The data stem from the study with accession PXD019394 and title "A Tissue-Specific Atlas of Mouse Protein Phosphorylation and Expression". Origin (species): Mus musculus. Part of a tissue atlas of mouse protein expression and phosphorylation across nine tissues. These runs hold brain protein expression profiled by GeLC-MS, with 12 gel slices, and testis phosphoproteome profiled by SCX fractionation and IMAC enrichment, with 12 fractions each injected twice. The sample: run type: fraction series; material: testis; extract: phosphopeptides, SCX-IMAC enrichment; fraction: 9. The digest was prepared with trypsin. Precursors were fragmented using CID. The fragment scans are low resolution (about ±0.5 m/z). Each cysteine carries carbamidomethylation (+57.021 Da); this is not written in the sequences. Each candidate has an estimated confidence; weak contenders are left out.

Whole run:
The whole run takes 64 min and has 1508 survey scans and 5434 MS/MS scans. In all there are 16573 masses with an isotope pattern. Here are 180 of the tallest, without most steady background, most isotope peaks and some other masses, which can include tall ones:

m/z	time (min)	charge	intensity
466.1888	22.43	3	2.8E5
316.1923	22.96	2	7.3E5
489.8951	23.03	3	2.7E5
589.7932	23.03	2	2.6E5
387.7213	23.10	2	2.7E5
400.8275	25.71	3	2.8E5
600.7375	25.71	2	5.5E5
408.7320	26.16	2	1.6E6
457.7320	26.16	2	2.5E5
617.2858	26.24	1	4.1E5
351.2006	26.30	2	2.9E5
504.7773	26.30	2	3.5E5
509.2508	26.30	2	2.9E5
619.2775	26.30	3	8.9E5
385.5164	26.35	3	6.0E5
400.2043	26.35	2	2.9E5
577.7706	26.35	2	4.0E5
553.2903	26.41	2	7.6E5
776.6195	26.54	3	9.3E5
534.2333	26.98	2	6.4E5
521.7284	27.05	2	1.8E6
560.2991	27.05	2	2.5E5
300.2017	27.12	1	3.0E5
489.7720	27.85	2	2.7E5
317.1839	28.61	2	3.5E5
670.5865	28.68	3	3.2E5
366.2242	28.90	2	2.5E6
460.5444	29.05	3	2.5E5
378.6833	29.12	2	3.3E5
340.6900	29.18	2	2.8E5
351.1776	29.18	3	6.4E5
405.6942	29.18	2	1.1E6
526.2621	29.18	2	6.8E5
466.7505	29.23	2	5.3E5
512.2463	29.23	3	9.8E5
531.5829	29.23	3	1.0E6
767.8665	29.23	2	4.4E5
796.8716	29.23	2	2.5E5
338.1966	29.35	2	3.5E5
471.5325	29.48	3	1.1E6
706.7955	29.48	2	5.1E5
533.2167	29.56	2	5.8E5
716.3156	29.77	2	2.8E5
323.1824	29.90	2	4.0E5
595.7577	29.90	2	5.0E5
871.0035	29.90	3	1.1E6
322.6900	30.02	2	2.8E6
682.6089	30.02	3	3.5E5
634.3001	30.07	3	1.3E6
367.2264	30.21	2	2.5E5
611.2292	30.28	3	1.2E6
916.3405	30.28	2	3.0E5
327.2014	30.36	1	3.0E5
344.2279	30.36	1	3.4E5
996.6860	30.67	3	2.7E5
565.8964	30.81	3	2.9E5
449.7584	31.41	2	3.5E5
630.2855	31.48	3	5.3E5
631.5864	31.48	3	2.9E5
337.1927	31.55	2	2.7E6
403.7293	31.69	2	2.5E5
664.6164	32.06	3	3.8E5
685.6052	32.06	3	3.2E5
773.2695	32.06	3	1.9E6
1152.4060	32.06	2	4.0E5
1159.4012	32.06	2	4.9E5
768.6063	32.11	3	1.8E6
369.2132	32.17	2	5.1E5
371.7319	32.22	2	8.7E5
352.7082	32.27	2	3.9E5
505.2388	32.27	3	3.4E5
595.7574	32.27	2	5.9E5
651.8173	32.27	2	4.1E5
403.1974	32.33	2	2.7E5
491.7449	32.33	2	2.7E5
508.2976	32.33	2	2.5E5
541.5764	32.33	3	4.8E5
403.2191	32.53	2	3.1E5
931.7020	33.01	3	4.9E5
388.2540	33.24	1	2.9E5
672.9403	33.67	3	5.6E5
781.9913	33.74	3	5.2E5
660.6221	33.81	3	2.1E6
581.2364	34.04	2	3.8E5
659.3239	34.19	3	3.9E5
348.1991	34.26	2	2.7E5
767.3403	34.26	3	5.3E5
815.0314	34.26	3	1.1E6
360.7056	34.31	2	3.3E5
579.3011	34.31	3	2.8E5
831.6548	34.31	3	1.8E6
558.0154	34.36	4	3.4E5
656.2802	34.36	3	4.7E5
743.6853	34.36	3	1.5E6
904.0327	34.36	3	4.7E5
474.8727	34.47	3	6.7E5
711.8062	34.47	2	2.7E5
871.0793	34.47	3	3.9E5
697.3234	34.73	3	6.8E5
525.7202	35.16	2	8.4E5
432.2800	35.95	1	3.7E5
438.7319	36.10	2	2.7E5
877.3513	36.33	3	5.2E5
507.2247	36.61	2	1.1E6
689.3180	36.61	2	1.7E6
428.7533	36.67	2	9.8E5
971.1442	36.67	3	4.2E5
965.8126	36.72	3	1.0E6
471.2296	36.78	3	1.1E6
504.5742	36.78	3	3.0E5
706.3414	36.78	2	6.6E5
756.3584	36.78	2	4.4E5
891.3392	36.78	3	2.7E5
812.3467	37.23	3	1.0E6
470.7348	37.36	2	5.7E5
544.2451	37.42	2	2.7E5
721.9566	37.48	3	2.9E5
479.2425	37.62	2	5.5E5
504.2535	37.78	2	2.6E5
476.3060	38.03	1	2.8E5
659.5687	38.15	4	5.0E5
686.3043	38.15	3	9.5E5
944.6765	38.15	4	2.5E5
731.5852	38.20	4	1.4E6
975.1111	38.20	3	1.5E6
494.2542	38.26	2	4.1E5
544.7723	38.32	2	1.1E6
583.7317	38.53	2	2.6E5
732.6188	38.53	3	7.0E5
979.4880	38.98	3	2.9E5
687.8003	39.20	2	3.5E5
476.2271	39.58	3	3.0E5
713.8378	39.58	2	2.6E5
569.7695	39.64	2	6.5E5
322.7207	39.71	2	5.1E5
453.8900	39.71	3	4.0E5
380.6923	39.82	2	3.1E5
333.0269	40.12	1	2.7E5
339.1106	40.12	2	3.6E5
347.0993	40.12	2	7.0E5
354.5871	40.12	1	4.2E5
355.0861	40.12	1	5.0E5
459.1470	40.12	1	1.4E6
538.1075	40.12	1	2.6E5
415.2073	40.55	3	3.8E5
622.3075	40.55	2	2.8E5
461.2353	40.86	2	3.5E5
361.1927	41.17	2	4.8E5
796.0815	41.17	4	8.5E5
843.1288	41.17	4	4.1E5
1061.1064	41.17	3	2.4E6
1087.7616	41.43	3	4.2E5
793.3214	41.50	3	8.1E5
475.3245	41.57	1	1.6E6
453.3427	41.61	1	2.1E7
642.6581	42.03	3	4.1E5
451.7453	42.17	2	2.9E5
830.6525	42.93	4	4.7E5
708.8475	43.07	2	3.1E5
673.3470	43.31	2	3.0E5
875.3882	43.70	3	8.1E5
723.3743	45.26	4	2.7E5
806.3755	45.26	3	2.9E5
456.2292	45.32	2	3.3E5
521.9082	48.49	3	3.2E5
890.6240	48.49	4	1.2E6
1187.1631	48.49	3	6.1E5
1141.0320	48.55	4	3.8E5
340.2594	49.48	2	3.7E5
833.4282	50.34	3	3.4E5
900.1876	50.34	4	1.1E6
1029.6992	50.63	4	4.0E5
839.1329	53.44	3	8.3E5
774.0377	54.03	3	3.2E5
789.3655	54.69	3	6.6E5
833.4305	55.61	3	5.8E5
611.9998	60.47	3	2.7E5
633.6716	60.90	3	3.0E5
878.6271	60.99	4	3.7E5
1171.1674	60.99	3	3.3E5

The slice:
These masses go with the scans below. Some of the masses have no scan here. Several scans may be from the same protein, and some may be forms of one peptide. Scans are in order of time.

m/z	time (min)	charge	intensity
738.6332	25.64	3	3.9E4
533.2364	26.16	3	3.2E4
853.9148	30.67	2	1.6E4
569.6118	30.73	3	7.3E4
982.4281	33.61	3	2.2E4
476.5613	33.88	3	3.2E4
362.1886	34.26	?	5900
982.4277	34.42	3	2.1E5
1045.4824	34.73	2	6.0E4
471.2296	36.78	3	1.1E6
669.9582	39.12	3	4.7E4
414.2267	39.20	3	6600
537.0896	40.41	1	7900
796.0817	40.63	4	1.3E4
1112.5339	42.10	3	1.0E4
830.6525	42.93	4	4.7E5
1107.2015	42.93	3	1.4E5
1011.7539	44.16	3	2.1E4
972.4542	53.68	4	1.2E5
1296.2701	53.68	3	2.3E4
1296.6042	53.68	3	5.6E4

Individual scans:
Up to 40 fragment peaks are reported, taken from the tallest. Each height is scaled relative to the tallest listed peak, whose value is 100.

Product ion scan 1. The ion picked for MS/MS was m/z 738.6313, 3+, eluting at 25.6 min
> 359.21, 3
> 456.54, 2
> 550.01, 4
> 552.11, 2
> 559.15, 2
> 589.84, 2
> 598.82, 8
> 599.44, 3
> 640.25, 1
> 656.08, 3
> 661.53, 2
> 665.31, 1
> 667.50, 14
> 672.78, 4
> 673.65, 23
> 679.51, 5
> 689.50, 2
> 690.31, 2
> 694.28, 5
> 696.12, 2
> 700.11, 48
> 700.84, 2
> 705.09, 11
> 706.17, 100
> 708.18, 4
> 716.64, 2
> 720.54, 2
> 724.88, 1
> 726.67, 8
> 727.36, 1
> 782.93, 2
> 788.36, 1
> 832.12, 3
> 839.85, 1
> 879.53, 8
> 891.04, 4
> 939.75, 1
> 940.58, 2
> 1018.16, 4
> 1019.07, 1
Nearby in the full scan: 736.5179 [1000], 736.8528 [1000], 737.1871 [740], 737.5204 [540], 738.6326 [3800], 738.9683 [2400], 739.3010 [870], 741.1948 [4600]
Labelled peaks: 359.21 -> y3 | 550.01 -> y10-H3PO4++ | 552.11 -> b5 | 598.82 -> y10++ | 667.50 -> b13-H3PO4++ | 705.09 -> y12++ | 706.17 -> prec-H3PO4+++ | 708.18 -> b7-H3PO4 | 782.93 -> y14-H3PO4++ | 879.53 -> b16-H3PO4++ | 891.04 -> y16-H3PO4++ | 1018.16 -> b9 | 1019.07 -> b9 iso1
Ranking: {"[Gln->pyro-Glu]-QSHSESS[Phospho]PDGEVKSRT[Phospho]PSR": 0.55, "[Gln->pyro-Glu]-QSHSESS[Phospho]PDGEVKS[Phospho]RTPSR": 0.25, "[Gln->pyro-Glu]-QSHSESS[Phospho]PDGEVKSRTPS[Phospho]R": 0.05, "[Gln->pyro-Glu]-QSHSES[Phospho]SPDGEVKSRT[Phospho]PSR": 0.05}
From: Serine/arginine repetitive matrix protein 2 (Srrm2, Q8BTI8)

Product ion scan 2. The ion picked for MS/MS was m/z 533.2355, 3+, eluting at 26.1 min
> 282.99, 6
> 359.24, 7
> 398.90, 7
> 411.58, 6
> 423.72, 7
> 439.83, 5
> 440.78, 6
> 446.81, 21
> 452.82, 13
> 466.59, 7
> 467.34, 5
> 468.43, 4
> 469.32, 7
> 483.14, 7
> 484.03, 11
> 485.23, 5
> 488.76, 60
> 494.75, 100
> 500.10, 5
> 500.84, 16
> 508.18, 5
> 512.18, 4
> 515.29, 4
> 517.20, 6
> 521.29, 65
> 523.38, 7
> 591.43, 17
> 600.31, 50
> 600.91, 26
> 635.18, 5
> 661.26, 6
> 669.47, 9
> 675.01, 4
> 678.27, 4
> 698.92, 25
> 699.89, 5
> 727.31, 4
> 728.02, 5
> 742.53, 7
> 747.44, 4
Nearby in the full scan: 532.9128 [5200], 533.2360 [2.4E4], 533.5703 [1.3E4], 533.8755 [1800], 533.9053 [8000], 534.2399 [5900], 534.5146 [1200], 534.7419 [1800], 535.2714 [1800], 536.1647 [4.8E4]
Labelled peaks: 359.24 -> y3 | 398.90 -> b4 | 452.82 -> y14-H3PO4+++ | 469.32 -> b9++ | 488.76 -> b10-H2O++ | 500.84 -> prec-H3PO4+++ | 517.20 -> y5 | 523.38 -> y10++ | 591.43 -> y12-H2O++ | 600.31 -> y12++ | 661.26 -> y7 | 678.27 -> y14-H3PO4++ | 727.31 -> y14++
Ranking: {"SGSS[Phospho]PGLRDGSGTPSR": 0.80, "SGS[Phospho]SPGLRDGSGTPSR": 0.15}
From: Serine/arginine repetitive matrix protein 2 (Srrm2, Q8BTI8)

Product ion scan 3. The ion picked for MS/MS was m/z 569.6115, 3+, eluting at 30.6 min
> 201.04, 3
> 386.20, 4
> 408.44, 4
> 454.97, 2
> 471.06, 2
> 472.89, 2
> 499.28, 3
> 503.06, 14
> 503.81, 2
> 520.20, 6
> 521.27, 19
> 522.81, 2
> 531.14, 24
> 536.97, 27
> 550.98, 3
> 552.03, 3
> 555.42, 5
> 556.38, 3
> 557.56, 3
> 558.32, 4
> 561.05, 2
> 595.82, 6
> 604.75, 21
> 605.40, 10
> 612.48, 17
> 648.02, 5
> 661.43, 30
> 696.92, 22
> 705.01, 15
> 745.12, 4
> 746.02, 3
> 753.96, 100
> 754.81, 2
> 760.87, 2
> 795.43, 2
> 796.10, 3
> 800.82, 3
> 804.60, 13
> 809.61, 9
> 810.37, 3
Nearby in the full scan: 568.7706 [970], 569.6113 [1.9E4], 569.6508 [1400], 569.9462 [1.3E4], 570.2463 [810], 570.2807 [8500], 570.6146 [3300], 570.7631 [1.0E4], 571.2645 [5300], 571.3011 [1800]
Labelled peaks: 201.04 -> b2 | 386.20 -> b4 | 408.44 -> y8++ | 499.28 -> b5 | 503.06 -> y14+++ | 521.27 -> y10++ | 604.75 -> y11++ | 612.48 -> y12-H3PO4++ | 648.02 -> y13-H3PO4++ | 661.43 -> y12++ | 696.92 -> y13++ | 705.01 -> y14-H3PO4++ | 753.96 -> y14++ | 804.60 -> y15++
Ranking: {"VTNAIS[Phospho]PESSPGVGRR": 0.98}
From: Pericentriolar material 1 protein (Pcm1, Q9R0L6)

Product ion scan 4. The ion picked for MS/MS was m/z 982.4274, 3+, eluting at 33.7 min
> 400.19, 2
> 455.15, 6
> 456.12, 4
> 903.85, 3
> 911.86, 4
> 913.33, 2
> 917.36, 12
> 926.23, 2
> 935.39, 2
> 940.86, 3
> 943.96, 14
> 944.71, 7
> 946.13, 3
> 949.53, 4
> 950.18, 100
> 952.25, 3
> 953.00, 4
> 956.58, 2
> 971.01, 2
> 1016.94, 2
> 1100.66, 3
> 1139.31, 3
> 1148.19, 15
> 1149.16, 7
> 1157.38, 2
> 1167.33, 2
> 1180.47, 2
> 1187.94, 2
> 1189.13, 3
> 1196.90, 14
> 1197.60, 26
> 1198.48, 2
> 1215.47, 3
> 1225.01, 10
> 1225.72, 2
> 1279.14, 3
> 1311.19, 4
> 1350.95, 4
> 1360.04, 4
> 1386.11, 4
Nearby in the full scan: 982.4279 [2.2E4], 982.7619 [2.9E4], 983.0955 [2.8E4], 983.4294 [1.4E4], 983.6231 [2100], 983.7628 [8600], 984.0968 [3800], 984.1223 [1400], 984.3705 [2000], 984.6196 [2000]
Labelled peaks: 400.19 -> y3 | 455.15 -> b5-H3PO4 | 903.85 -> b18-H3PO4++ | 913.33 -> y7 | 950.18 -> prec-H3PO4+++ | 1157.38 -> y9 | 1196.90 -> y21++ | 1225.01 -> b23-H3PO4++ | 1225.72 -> b12-H2O | 1386.11 -> b25++
Ranking: {"VKS[Phospho]GTPPRPGSVTNMQADECTAT[Phospho]PQR": 0.30, "VKSGT[Phospho]PPRPGSVTNMQADECTAT[Phospho]PQR": 0.20, "VKSGTPPRPGS[Phospho]VTNMQADECTAT[Phospho]PQR": 0.15, "VKS[Phospho]GTPPRPGSVTNMQADECT[Phospho]ATPQR": 0.10, "something else": 0.25}
From: Serine/arginine repetitive matrix protein 2 (Srrm2, Q8BTI8), if the peptide is right

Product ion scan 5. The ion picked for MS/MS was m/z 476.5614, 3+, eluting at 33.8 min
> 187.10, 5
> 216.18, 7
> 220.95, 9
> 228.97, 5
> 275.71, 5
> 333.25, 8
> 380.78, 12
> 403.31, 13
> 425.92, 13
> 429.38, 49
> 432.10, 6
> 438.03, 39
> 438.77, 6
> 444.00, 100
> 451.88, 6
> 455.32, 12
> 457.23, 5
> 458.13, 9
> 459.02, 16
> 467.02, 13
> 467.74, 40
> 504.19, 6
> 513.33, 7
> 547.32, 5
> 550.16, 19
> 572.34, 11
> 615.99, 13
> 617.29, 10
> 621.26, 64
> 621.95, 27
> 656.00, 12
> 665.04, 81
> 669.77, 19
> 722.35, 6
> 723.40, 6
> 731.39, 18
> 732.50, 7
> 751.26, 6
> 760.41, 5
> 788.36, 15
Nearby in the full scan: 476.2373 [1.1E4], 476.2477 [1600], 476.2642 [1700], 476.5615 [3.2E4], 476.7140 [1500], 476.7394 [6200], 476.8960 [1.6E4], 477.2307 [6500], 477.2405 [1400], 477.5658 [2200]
Labelled peaks: 187.10 -> b2 | 216.18 -> a3 | 275.71 -> y4++ | 380.78 -> y6++ | 403.31 -> y3 | 444.00 -> prec-H3PO4+++ | 455.32 -> y7-H2O++ | 504.19 -> b9-H2O++ | 513.33 -> b9++ | 550.16 -> y4 | 572.34 -> y10-H3PO4++ | 615.99 -> y11-H3PO4++ | 621.26 -> y10++ | 656.00 -> y11-H2O++ | 665.04 -> y11++ | 760.41 -> y6
Ranking: {"VSGRTS[Phospho]PLM[Oxidation]LDR": 0.80, "VSGRT[Phospho]SPLM[Oxidation]LDR": 0.10}
From: Serine/arginine repetitive matrix protein 2 (Srrm2, Q8BTI8)

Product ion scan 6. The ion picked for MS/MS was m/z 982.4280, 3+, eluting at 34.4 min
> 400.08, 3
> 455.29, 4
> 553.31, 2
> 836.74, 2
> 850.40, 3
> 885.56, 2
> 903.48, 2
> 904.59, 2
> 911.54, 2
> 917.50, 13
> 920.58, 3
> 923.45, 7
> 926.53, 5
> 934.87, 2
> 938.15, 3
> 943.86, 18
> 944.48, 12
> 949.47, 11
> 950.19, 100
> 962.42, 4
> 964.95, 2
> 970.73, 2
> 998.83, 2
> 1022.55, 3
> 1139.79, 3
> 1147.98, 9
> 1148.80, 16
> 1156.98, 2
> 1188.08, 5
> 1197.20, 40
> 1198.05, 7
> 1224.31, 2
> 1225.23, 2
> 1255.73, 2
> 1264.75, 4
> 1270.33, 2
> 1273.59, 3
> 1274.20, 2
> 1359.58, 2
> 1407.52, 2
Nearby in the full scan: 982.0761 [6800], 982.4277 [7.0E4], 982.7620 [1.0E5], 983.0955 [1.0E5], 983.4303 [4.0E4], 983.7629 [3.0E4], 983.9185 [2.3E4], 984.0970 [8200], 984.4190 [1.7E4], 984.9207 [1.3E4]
Labelled peaks: 400.08 -> y3 | 455.29 -> b5-H3PO4 | 850.40 -> b16-H3PO4++ | 903.48 -> b8 | 904.59 -> b8 iso1 | 944.48 -> y8-H2O | 949.47 -> y25+++ | 950.19 -> prec-H3PO4+++ | 962.42 -> y8 | 1147.98 -> y21-H3PO4++ | 1148.80 -> y20++ or y10 | 1197.20 -> y21++ | 1264.75 -> b23-H2O++
Ranking: {"VKS[Phospho]GTPPRPGS[Phospho]VTNMQADECTATPQR": 0.30, "VKSGT[Phospho]PPRPGS[Phospho]VTNMQADECTATPQR": 0.25, "VKS[Phospho]GTPPRPGSVT[Phospho]NMQADECTATPQR": 0.15, "VKSGT[Phospho]PPRPGSVT[Phospho]NMQADECTATPQR": 0.15}
From: Serine/arginine repetitive matrix protein 2 (Srrm2, Q8BTI8)

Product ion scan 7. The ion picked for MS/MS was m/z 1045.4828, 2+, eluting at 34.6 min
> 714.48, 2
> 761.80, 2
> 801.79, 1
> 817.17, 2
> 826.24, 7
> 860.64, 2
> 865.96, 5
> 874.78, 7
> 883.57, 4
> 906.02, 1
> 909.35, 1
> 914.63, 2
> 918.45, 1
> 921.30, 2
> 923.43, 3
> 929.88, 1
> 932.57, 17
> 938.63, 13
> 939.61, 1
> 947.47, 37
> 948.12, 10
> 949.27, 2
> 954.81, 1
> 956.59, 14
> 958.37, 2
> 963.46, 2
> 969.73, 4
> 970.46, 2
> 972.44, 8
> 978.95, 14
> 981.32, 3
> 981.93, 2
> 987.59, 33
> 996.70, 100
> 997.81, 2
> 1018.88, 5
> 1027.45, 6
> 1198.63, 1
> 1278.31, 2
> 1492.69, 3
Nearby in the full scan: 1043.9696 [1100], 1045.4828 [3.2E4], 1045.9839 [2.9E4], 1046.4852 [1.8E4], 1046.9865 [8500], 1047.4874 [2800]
Labelled peaks: 714.48 -> y6 | 923.43 -> b17-H3PO4++ | 958.37 -> y16++ | 972.44 -> b17++ | 996.70 -> prec-H3PO4++
Ranking: {"SSS[Phospho]PVTELTARS[Phospho]PVKQDK": 0.75, "S[Phospho]SSPVTELTARS[Phospho]PVKQDK": 0.10, "SS[Phospho]SPVTELTARS[Phospho]PVKQDK": 0.05}
From: Serine/arginine repetitive matrix protein 2 (Srrm2, Q8BTI8)

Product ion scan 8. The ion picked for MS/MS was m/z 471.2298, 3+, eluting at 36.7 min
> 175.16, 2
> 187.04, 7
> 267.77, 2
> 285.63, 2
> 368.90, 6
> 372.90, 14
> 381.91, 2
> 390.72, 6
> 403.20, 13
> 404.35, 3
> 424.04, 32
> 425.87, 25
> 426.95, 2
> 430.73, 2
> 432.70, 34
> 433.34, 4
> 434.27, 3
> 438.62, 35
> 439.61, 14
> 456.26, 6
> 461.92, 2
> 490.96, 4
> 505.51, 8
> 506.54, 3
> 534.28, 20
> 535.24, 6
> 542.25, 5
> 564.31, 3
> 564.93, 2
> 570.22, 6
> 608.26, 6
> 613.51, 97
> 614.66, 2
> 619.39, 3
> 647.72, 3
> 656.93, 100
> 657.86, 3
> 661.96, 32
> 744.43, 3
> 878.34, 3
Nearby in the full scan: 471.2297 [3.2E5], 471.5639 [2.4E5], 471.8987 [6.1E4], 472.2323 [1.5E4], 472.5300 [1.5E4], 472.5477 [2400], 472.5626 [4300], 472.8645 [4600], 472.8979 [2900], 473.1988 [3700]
Labelled peaks: 175.16 -> y1 | 187.04 -> b2 | 267.77 -> y4++ | 285.63 -> b6-H3PO4++ | 372.90 -> y6++ | 390.72 -> b8-H3PO4++ | 403.20 -> y3 | 404.35 -> y3 iso1 | 438.62 -> prec-H3PO4+++ | 505.51 -> b9++ | 534.28 -> y4 | 535.24 -> y4 iso1 | 564.31 -> y10-H3PO4++ | 613.51 -> y10++ | 619.39 -> b11++ | 656.93 -> y11++ | 744.43 -> y6 | 878.34 -> b8
Ranking: {"VSGRTS[Phospho]PLMLDR": 0.60, "VSGRT[Phospho]SPLMLDR": 0.40}
From: Serine/arginine repetitive matrix protein 2 (Srrm2, Q8BTI8)

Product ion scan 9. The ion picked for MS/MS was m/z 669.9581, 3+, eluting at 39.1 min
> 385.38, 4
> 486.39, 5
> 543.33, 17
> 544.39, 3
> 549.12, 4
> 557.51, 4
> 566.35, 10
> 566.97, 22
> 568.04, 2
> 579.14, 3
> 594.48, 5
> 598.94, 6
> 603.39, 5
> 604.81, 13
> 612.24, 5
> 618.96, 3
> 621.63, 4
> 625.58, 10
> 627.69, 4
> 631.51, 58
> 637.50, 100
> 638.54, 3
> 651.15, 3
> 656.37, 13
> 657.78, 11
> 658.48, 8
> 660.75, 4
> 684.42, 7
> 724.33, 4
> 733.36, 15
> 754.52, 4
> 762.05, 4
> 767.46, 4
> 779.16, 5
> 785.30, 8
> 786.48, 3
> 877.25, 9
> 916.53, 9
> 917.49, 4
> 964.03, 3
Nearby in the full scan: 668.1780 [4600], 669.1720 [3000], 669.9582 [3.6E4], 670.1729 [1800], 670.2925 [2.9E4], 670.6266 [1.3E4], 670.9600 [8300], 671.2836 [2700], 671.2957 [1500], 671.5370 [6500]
Labelled peaks: 385.38 -> y3 | 486.39 -> y4 | 543.33 -> y5 | 544.39 -> y5 iso1 | 566.35 -> y10++ | 627.69 -> b11-H3PO4++ | 637.50 -> prec-H3PO4+++ | 656.37 -> y6 | 684.42 -> b12-H3PO4++ | 733.36 -> b12++ | 767.46 -> y7-H2O | 877.25 -> b7 | 916.53 -> y8
Ranking: {"SRS[Phospho]SS[Phospho]PDSKMELGTPLR": 0.25, "S[Phospho]RSSS[Phospho]PDSKMELGTPLR": 0.25, "SRSS[Phospho]S[Phospho]PDSKMELGTPLR": 0.25, "SRS[Phospho]S[Phospho]SPDSKMELGTPLR": 0.05, "something else": 0.20}
From: Serine/arginine repetitive matrix protein 2 (Srrm2, Q8BTI8)

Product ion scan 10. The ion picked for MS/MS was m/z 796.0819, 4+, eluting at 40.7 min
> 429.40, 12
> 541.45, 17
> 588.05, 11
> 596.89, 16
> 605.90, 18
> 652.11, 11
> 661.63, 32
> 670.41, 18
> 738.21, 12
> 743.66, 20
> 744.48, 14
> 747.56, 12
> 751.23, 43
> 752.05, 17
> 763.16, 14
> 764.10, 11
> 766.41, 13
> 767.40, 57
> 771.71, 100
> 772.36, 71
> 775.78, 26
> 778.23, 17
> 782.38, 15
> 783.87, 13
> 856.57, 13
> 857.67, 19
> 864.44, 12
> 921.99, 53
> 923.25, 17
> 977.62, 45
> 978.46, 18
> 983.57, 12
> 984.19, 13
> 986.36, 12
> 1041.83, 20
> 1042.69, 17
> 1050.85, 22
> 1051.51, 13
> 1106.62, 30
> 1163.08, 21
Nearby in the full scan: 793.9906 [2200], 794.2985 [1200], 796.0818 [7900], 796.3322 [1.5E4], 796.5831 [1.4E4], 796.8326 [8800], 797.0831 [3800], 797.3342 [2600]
Labelled peaks: 429.40 -> y8++ | 541.45 -> b9++ | 605.90 -> b10++ | 661.63 -> y6 | 670.41 -> b11++ | 743.66 -> b13-H3PO4++ or y7-NH3 | 751.23 -> y13-H3PO4++ or b6 | 771.71 -> prec-H3PO4++++ | 782.38 -> y19+++ | 857.67 -> y8 | 921.99 -> y15++ | 977.62 -> y16-H2O++ or b24-H2O+++ | 983.57 -> b9-H3PO4 or b24+++
Ranking: {"NVRS[Phospho]DVSDQEEDEES[Phospho]ERCPVSINLSK": 0.50, "NVRS[Phospho]DVSDQEEDEESERCPVSINLS[Phospho]K": 0.15, "NVRSDVS[Phospho]DQEEDEES[Phospho]ERCPVSINLSK": 0.15, "NVRS[Phospho]DVSDQEEDEESERCPVS[Phospho]INLSK": 0.10, "something else": 0.10}
From: Pericentriolar material 1 protein (Pcm1, Q9R0L6)

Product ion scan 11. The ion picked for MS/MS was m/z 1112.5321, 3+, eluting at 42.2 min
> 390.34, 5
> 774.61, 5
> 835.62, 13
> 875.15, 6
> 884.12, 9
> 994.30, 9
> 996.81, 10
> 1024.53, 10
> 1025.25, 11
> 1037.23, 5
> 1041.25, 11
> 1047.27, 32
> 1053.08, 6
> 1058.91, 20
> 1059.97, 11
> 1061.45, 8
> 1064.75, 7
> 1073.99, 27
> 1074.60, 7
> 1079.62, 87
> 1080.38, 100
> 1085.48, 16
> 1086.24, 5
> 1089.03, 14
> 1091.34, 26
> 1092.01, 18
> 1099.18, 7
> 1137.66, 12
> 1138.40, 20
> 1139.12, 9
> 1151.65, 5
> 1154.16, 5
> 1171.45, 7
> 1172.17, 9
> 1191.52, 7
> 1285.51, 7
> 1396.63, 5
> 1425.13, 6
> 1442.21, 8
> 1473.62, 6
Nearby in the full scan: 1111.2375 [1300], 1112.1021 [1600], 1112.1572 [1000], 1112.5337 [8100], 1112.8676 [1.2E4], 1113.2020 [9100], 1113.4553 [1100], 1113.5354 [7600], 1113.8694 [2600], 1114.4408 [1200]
Labelled peaks: 390.34 -> y3 | 884.12 -> y15++ | 994.30 -> y9 | 996.81 -> y17-H2O++ or y17-NH3++ | 1024.53 -> b19-H3PO4++ | 1041.25 -> y18++ | 1061.45 -> b10 | 1073.99 -> b19++ | 1079.62 -> prec-H3PO4+++ | 1089.03 -> y20-H3PO4++ | 1138.40 -> y20++ | 1285.51 -> y23-H2O++ | 1396.63 -> y26-H3PO4++ | 1425.13 -> b27-H3PO4++ | 1473.62 -> b27++
Ranking: {"M[Oxidation]VQASSQSLLPPAQDRPRS[Phospho]PVPSAFSDQSR": 0.85, "something else": 0.15}
From: Serine/arginine repetitive matrix protein 2 (Srrm2, Q8BTI8)

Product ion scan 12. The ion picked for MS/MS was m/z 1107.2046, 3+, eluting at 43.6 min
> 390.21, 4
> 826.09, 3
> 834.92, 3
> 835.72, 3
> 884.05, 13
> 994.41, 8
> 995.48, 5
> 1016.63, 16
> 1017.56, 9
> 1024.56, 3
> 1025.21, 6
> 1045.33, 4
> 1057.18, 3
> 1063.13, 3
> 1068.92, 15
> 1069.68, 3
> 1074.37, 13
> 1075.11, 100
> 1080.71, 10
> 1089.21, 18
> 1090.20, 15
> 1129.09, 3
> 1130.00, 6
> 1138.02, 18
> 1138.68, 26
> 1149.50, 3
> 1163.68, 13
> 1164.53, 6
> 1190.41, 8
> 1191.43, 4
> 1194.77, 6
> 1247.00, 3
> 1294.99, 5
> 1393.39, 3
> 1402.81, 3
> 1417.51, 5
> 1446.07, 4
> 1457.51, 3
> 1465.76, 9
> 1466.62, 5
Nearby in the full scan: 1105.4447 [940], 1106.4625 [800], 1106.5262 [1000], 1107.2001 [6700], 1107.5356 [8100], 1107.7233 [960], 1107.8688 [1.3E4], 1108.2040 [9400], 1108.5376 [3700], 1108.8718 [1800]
Relative to scan 11, the neutral mass is about 15.98 Da lighter. The peaks in common include that scan's y3, y9, y15++ and y20++. Shifted by that mass, divided by the ion's charge: scan 11's b27++ to 1465.76.
Labelled peaks: 390.21 -> y3 | 834.92 -> y15-H3PO4++ | 884.05 -> y15++ | 994.41 -> y9 | 995.48 -> y9 iso1 | 1016.63 -> b19-H3PO4++ or b29-H3PO4+++ | 1080.71 -> y19-H2O++ | 1089.21 -> y20-H3PO4++ or y19++ | 1129.09 -> y20-H2O++ | 1138.02 -> y20++ | 1163.68 -> b21++ | 1190.41 -> y11 | 1191.43 -> y11 iso1 | 1194.77 -> y21++ | 1294.99 -> y23++ | 1393.39 -> y25-H2O++ | 1446.07 -> y26++ | 1465.76 -> b27++
Ranking: {"MVQASSQSLLPPAQDRPRS[Phospho]PVPSAFSDQSR": 0.90}
From: Serine/arginine repetitive matrix protein 2 (Srrm2, Q8BTI8)

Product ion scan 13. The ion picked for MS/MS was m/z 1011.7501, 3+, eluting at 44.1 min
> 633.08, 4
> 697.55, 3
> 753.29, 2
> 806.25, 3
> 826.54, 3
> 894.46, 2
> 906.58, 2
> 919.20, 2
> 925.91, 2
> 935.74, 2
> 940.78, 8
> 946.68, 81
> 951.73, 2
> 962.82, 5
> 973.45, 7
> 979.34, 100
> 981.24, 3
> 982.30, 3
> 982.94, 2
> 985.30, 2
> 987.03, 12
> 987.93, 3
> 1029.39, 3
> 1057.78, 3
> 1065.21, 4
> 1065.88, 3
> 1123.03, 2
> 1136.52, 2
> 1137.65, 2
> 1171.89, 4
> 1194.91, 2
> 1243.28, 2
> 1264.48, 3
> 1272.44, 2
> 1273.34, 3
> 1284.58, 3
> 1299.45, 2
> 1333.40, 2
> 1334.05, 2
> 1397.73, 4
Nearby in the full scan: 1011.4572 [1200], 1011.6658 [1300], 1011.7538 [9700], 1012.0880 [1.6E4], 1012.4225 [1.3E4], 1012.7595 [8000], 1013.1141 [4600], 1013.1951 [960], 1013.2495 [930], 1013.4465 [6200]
Labelled peaks: 697.55 -> y13++ | 806.25 -> b7 | 826.54 -> y15++ | 935.74 -> b16-H3PO4++ | 979.34 -> prec-H3PO4+++ | 1057.78 -> y18++ | 1171.89 -> y20++ | 1333.40 -> y22++ | 1397.73 -> y24++
Ranking: {"[Gln->pyro-Glu]-QKGAYCDLS[Phospho]S[Phospho]EEEEKAGNESLGVVYK": 0.85, "something else": 0.15}
From: RING finger protein 113A (Rnf113a2, Q9D7A3)

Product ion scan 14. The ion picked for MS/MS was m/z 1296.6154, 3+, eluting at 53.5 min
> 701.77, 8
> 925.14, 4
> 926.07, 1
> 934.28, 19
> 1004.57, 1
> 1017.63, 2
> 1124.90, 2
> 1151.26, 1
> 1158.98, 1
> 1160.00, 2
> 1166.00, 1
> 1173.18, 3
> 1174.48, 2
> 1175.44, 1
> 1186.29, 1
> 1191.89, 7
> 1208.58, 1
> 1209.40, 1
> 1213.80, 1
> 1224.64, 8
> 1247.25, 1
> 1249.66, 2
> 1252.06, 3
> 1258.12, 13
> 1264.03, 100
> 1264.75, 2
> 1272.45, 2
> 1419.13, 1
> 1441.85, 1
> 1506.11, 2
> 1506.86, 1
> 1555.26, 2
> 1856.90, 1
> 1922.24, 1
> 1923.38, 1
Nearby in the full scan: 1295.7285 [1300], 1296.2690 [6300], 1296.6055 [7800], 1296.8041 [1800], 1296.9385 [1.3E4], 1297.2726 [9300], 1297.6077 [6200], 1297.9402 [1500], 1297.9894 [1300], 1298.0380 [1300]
Labelled peaks: 701.77 -> y13++ | 925.14 -> y17-H2O++ | 934.28 -> y17++ | 1017.63 -> y18++ | 1173.18 -> y21++ | 1191.89 -> y33-H3PO4+++ | 1264.03 -> prec-H3PO4+++
Ranking: {"TDVSNFDEEFTGEAPTLS[Phospho]PPRDARPLTAAEQAAFR via the M+1 peak": 0.65, "TDVSNFDEEFTGEAPTLS[Phospho]PPRDARPLTAAEQ[Deamidated]AAFR": 0.15, "something else": 0.20}
From: Serine/threonine-protein kinase N1 (Pkn1, P70268)

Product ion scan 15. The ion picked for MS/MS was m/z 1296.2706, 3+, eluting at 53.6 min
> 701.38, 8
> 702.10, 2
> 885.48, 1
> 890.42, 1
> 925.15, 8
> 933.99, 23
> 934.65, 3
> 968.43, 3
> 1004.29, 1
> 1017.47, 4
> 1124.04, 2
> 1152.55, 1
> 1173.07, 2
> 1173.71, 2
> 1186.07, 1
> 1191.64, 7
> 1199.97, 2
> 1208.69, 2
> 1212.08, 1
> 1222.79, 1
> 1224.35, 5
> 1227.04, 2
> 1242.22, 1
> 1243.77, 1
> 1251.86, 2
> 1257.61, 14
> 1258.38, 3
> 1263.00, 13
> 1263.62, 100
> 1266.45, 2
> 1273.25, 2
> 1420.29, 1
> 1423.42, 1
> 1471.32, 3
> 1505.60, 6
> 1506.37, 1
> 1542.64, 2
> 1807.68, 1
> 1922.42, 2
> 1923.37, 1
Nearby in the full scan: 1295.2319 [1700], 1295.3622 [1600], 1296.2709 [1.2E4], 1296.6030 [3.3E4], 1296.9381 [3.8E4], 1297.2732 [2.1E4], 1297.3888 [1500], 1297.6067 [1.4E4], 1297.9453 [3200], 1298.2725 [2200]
Labelled peaks: 701.38 -> y13++ | 925.15 -> y17-H2O++ | 933.99 -> y17++ | 968.43 -> y18-H3PO4++ | 1017.47 -> y18++ | 1173.07 -> y21++ | 1257.61 -> a11 | 1263.00 -> y34+++ | 1263.62 -> prec-H3PO4+++ | 1505.60 -> y28-H3PO4++
Ranking: {"TDVSNFDEEFTGEAPTLS[Phospho]PPRDARPLTAAEQAAFR": 0.90}
From: Serine/threonine-protein kinase N1 (Pkn1, P70268)

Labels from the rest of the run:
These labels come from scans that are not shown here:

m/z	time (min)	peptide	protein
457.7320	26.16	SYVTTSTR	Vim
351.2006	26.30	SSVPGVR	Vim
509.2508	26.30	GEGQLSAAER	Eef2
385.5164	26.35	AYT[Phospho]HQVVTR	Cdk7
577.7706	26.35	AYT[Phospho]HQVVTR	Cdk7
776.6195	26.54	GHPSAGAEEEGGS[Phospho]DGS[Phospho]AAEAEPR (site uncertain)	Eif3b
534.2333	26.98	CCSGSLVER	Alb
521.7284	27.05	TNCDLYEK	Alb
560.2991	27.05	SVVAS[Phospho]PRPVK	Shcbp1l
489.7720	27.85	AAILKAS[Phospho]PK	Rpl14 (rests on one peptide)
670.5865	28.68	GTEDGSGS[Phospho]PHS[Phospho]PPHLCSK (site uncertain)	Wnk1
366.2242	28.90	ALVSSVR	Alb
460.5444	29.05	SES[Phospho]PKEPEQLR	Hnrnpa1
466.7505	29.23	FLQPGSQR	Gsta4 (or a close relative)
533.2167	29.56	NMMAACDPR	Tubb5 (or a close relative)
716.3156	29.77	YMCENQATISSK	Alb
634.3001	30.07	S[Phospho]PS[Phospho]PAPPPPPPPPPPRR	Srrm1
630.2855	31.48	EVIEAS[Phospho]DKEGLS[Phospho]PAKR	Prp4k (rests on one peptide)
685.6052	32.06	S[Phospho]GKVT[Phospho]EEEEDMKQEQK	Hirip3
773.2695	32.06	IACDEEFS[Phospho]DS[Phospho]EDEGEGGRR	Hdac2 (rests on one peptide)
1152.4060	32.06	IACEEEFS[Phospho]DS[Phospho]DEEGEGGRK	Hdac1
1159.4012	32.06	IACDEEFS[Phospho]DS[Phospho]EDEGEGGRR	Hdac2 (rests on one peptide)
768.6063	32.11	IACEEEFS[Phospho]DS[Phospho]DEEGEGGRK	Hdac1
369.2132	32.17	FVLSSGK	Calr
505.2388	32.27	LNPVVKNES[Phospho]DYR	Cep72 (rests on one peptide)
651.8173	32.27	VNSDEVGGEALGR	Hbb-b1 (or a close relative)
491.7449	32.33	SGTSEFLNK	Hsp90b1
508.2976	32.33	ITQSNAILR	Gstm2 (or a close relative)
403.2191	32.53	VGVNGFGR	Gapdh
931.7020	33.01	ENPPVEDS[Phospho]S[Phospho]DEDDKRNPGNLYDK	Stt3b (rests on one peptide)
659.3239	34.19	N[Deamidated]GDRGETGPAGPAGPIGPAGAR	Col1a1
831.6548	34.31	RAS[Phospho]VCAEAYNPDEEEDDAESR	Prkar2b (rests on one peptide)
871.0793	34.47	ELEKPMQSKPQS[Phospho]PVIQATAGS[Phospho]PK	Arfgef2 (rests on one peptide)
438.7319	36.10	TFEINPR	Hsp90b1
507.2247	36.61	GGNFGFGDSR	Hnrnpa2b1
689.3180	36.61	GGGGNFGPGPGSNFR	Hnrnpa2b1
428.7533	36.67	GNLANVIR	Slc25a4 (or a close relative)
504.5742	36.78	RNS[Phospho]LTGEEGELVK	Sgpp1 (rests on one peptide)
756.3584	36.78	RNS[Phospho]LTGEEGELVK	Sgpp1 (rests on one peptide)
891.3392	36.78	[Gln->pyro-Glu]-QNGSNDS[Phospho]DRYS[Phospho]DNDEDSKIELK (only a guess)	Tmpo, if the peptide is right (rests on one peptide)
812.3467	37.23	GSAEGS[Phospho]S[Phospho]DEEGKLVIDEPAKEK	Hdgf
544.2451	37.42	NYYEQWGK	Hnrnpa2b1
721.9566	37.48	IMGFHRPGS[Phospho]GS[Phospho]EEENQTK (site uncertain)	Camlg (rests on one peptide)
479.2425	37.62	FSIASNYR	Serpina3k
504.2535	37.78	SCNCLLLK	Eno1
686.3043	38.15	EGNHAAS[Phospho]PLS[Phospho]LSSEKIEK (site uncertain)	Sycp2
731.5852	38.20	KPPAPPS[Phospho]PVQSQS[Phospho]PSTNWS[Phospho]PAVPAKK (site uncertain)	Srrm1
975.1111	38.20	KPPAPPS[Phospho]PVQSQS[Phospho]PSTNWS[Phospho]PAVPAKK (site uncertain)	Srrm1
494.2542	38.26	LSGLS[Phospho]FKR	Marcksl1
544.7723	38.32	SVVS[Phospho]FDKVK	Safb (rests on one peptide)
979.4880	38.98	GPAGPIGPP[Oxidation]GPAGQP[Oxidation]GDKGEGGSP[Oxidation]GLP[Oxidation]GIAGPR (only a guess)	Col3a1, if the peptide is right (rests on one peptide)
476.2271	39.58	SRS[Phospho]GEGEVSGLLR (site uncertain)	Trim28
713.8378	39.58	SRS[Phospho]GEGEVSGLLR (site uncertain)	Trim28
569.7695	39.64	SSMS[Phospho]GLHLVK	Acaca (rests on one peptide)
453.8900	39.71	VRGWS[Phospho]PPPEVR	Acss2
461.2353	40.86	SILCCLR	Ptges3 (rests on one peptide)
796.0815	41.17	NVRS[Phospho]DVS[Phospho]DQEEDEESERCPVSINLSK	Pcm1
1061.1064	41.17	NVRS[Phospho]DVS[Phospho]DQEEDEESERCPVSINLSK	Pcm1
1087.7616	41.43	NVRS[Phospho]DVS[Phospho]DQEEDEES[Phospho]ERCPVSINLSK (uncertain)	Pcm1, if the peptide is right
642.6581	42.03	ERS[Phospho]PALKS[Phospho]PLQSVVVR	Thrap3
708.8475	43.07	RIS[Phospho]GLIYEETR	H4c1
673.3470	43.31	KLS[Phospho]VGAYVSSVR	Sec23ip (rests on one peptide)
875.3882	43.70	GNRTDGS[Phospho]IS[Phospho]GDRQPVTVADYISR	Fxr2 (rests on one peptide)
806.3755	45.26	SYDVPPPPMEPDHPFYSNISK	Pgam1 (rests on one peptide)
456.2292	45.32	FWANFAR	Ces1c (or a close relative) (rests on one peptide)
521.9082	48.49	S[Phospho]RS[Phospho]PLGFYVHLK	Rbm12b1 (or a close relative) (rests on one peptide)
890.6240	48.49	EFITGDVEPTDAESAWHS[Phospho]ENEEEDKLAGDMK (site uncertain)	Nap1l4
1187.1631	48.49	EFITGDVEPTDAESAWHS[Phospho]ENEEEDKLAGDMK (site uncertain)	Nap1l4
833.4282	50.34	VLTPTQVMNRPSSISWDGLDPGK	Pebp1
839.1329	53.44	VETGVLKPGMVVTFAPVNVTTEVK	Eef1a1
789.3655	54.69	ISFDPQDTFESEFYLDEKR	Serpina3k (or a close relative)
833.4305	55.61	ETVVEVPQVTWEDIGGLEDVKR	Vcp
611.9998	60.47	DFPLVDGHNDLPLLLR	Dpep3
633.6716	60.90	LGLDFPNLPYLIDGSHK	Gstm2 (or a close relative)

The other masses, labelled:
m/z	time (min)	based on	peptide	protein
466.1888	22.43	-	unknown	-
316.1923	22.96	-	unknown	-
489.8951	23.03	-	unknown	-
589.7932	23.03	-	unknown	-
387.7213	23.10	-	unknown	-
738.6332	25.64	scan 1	[Gln->pyro-Glu]-QSHSESS[Phospho]PDGEVKSRT[Phospho]PSR (site uncertain)	Srrm2
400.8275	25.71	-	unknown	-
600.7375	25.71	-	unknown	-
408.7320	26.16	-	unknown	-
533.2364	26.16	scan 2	SGSS[Phospho]PGLRDGSGTPSR (site uncertain)	Srrm2
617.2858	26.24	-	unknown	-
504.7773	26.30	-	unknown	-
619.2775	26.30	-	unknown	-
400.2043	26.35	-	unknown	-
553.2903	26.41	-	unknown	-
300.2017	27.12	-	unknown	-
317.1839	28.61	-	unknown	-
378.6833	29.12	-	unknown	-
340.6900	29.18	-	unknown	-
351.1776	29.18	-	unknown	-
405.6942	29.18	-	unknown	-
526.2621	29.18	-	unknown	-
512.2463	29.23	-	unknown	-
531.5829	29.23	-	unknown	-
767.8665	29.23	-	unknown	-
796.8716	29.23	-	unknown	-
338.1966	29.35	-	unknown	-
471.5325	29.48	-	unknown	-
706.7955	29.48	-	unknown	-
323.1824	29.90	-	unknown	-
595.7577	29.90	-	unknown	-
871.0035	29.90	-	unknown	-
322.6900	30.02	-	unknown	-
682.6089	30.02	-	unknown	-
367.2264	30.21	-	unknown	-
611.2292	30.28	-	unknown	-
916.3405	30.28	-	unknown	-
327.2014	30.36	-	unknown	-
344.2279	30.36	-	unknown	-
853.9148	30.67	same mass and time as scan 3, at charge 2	VTNAIS[Phospho]PESSPGVGRR	Pcm1
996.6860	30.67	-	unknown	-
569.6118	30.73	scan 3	VTNAIS[Phospho]PESSPGVGRR	Pcm1
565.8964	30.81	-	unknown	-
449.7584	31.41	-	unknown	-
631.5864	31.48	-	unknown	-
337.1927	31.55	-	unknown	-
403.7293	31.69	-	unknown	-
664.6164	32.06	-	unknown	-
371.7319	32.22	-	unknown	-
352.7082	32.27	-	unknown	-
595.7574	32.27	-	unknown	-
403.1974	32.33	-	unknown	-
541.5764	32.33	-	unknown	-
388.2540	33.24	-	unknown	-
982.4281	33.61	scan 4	VKS[Phospho]GTPPRPGSVTNMQADECTAT[Phospho]PQR (only a guess)	Srrm2, if the peptide is right
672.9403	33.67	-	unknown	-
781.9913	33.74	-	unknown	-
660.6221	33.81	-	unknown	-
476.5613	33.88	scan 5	VSGRTS[Phospho]PLM[Oxidation]LDR (site uncertain)	Srrm2
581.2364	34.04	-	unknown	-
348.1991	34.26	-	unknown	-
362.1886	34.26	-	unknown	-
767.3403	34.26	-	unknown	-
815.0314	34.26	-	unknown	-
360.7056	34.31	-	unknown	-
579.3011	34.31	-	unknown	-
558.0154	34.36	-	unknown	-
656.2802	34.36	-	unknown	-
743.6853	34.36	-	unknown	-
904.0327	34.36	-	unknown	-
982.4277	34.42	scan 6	VKS[Phospho]GTPPRPGS[Phospho]VTNMQADECTATPQR (site uncertain)	Srrm2
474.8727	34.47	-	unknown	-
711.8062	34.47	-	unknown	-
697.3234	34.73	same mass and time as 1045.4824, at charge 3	SSS[Phospho]PVTELTARS[Phospho]PVKQDK (site uncertain)	Srrm2
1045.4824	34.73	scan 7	SSS[Phospho]PVTELTARS[Phospho]PVKQDK (site uncertain)	Srrm2
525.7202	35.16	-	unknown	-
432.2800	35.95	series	likely a PEG-type polymer or detergent, one of a series 44.026 Da apart in neutral mass	-
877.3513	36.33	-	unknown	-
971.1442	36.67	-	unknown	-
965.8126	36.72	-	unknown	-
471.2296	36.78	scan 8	VSGRTS[Phospho]PLMLDR (site uncertain)	Srrm2
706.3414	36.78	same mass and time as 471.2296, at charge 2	VSGRTS[Phospho]PLMLDR (site uncertain)	Srrm2
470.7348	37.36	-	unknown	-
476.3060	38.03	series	likely a PEG-type polymer or detergent, one of a series 44.026 Da apart in neutral mass	-
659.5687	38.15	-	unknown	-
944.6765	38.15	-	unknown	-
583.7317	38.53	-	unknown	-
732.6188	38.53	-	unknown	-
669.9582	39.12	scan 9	SRS[Phospho]SS[Phospho]PDSKMELGTPLR (site uncertain)	Srrm2
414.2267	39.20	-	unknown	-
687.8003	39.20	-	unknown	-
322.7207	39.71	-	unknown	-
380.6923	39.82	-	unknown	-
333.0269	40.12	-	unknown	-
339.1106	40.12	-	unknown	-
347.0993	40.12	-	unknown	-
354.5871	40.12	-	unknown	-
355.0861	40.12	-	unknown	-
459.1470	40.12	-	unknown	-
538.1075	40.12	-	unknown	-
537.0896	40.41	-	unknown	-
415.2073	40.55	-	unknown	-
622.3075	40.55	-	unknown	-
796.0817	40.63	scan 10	NVRS[Phospho]DVSDQEEDEES[Phospho]ERCPVSINLSK (site uncertain)	Pcm1
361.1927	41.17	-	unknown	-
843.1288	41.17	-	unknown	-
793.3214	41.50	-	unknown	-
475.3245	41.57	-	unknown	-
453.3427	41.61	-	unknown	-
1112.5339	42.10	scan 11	M[Oxidation]VQASSQSLLPPAQDRPRS[Phospho]PVPSAFSDQSR	Srrm2
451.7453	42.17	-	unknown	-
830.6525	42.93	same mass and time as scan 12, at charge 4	MVQASSQSLLPPAQDRPRS[Phospho]PVPSAFSDQSR	Srrm2
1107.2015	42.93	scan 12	MVQASSQSLLPPAQDRPRS[Phospho]PVPSAFSDQSR	Srrm2
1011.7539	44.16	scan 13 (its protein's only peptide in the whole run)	[Gln->pyro-Glu]-QKGAYCDLS[Phospho]S[Phospho]EEEEKAGNESLGVVYK	Rnf113a2 (rests on one peptide)
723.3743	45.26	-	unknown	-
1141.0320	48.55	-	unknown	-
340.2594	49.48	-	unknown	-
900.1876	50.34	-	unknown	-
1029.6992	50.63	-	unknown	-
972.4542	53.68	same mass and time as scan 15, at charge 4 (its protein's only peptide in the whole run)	TDVSNFDEEFTGEAPTLS[Phospho]PPRDARPLTAAEQAAFR	Pkn1 (rests on one peptide)
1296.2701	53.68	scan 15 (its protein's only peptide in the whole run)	TDVSNFDEEFTGEAPTLS[Phospho]PPRDARPLTAAEQAAFR	Pkn1 (rests on one peptide)
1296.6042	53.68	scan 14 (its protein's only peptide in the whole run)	TDVSNFDEEFTGEAPTLS[Phospho]PPRDARPLTAAEQAAFR via the M+1 peak (uncertain)	Pkn1 (rests on one peptide)
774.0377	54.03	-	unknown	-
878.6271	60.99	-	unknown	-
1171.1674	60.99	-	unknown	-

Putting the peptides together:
- Scans 1, 2, 5, 6, 7, 8, 9, 11 and 12: 7 peptides of Serine/arginine repetitive matrix protein 2 (Srrm2, Q8BTI8). These scans cover residues 819-863, 942-958, 1066-1083, 1397-1412, 2346-2357 and 2386-2415 of its 2703 residues. Scan 4 may belong here too.
- Scans 3 and 10: 2 peptides of Pericentriolar material 1 protein (Pcm1, Q9R0L6). These scans cover residues 60-75 and 1763-1788 of its 2025 residues.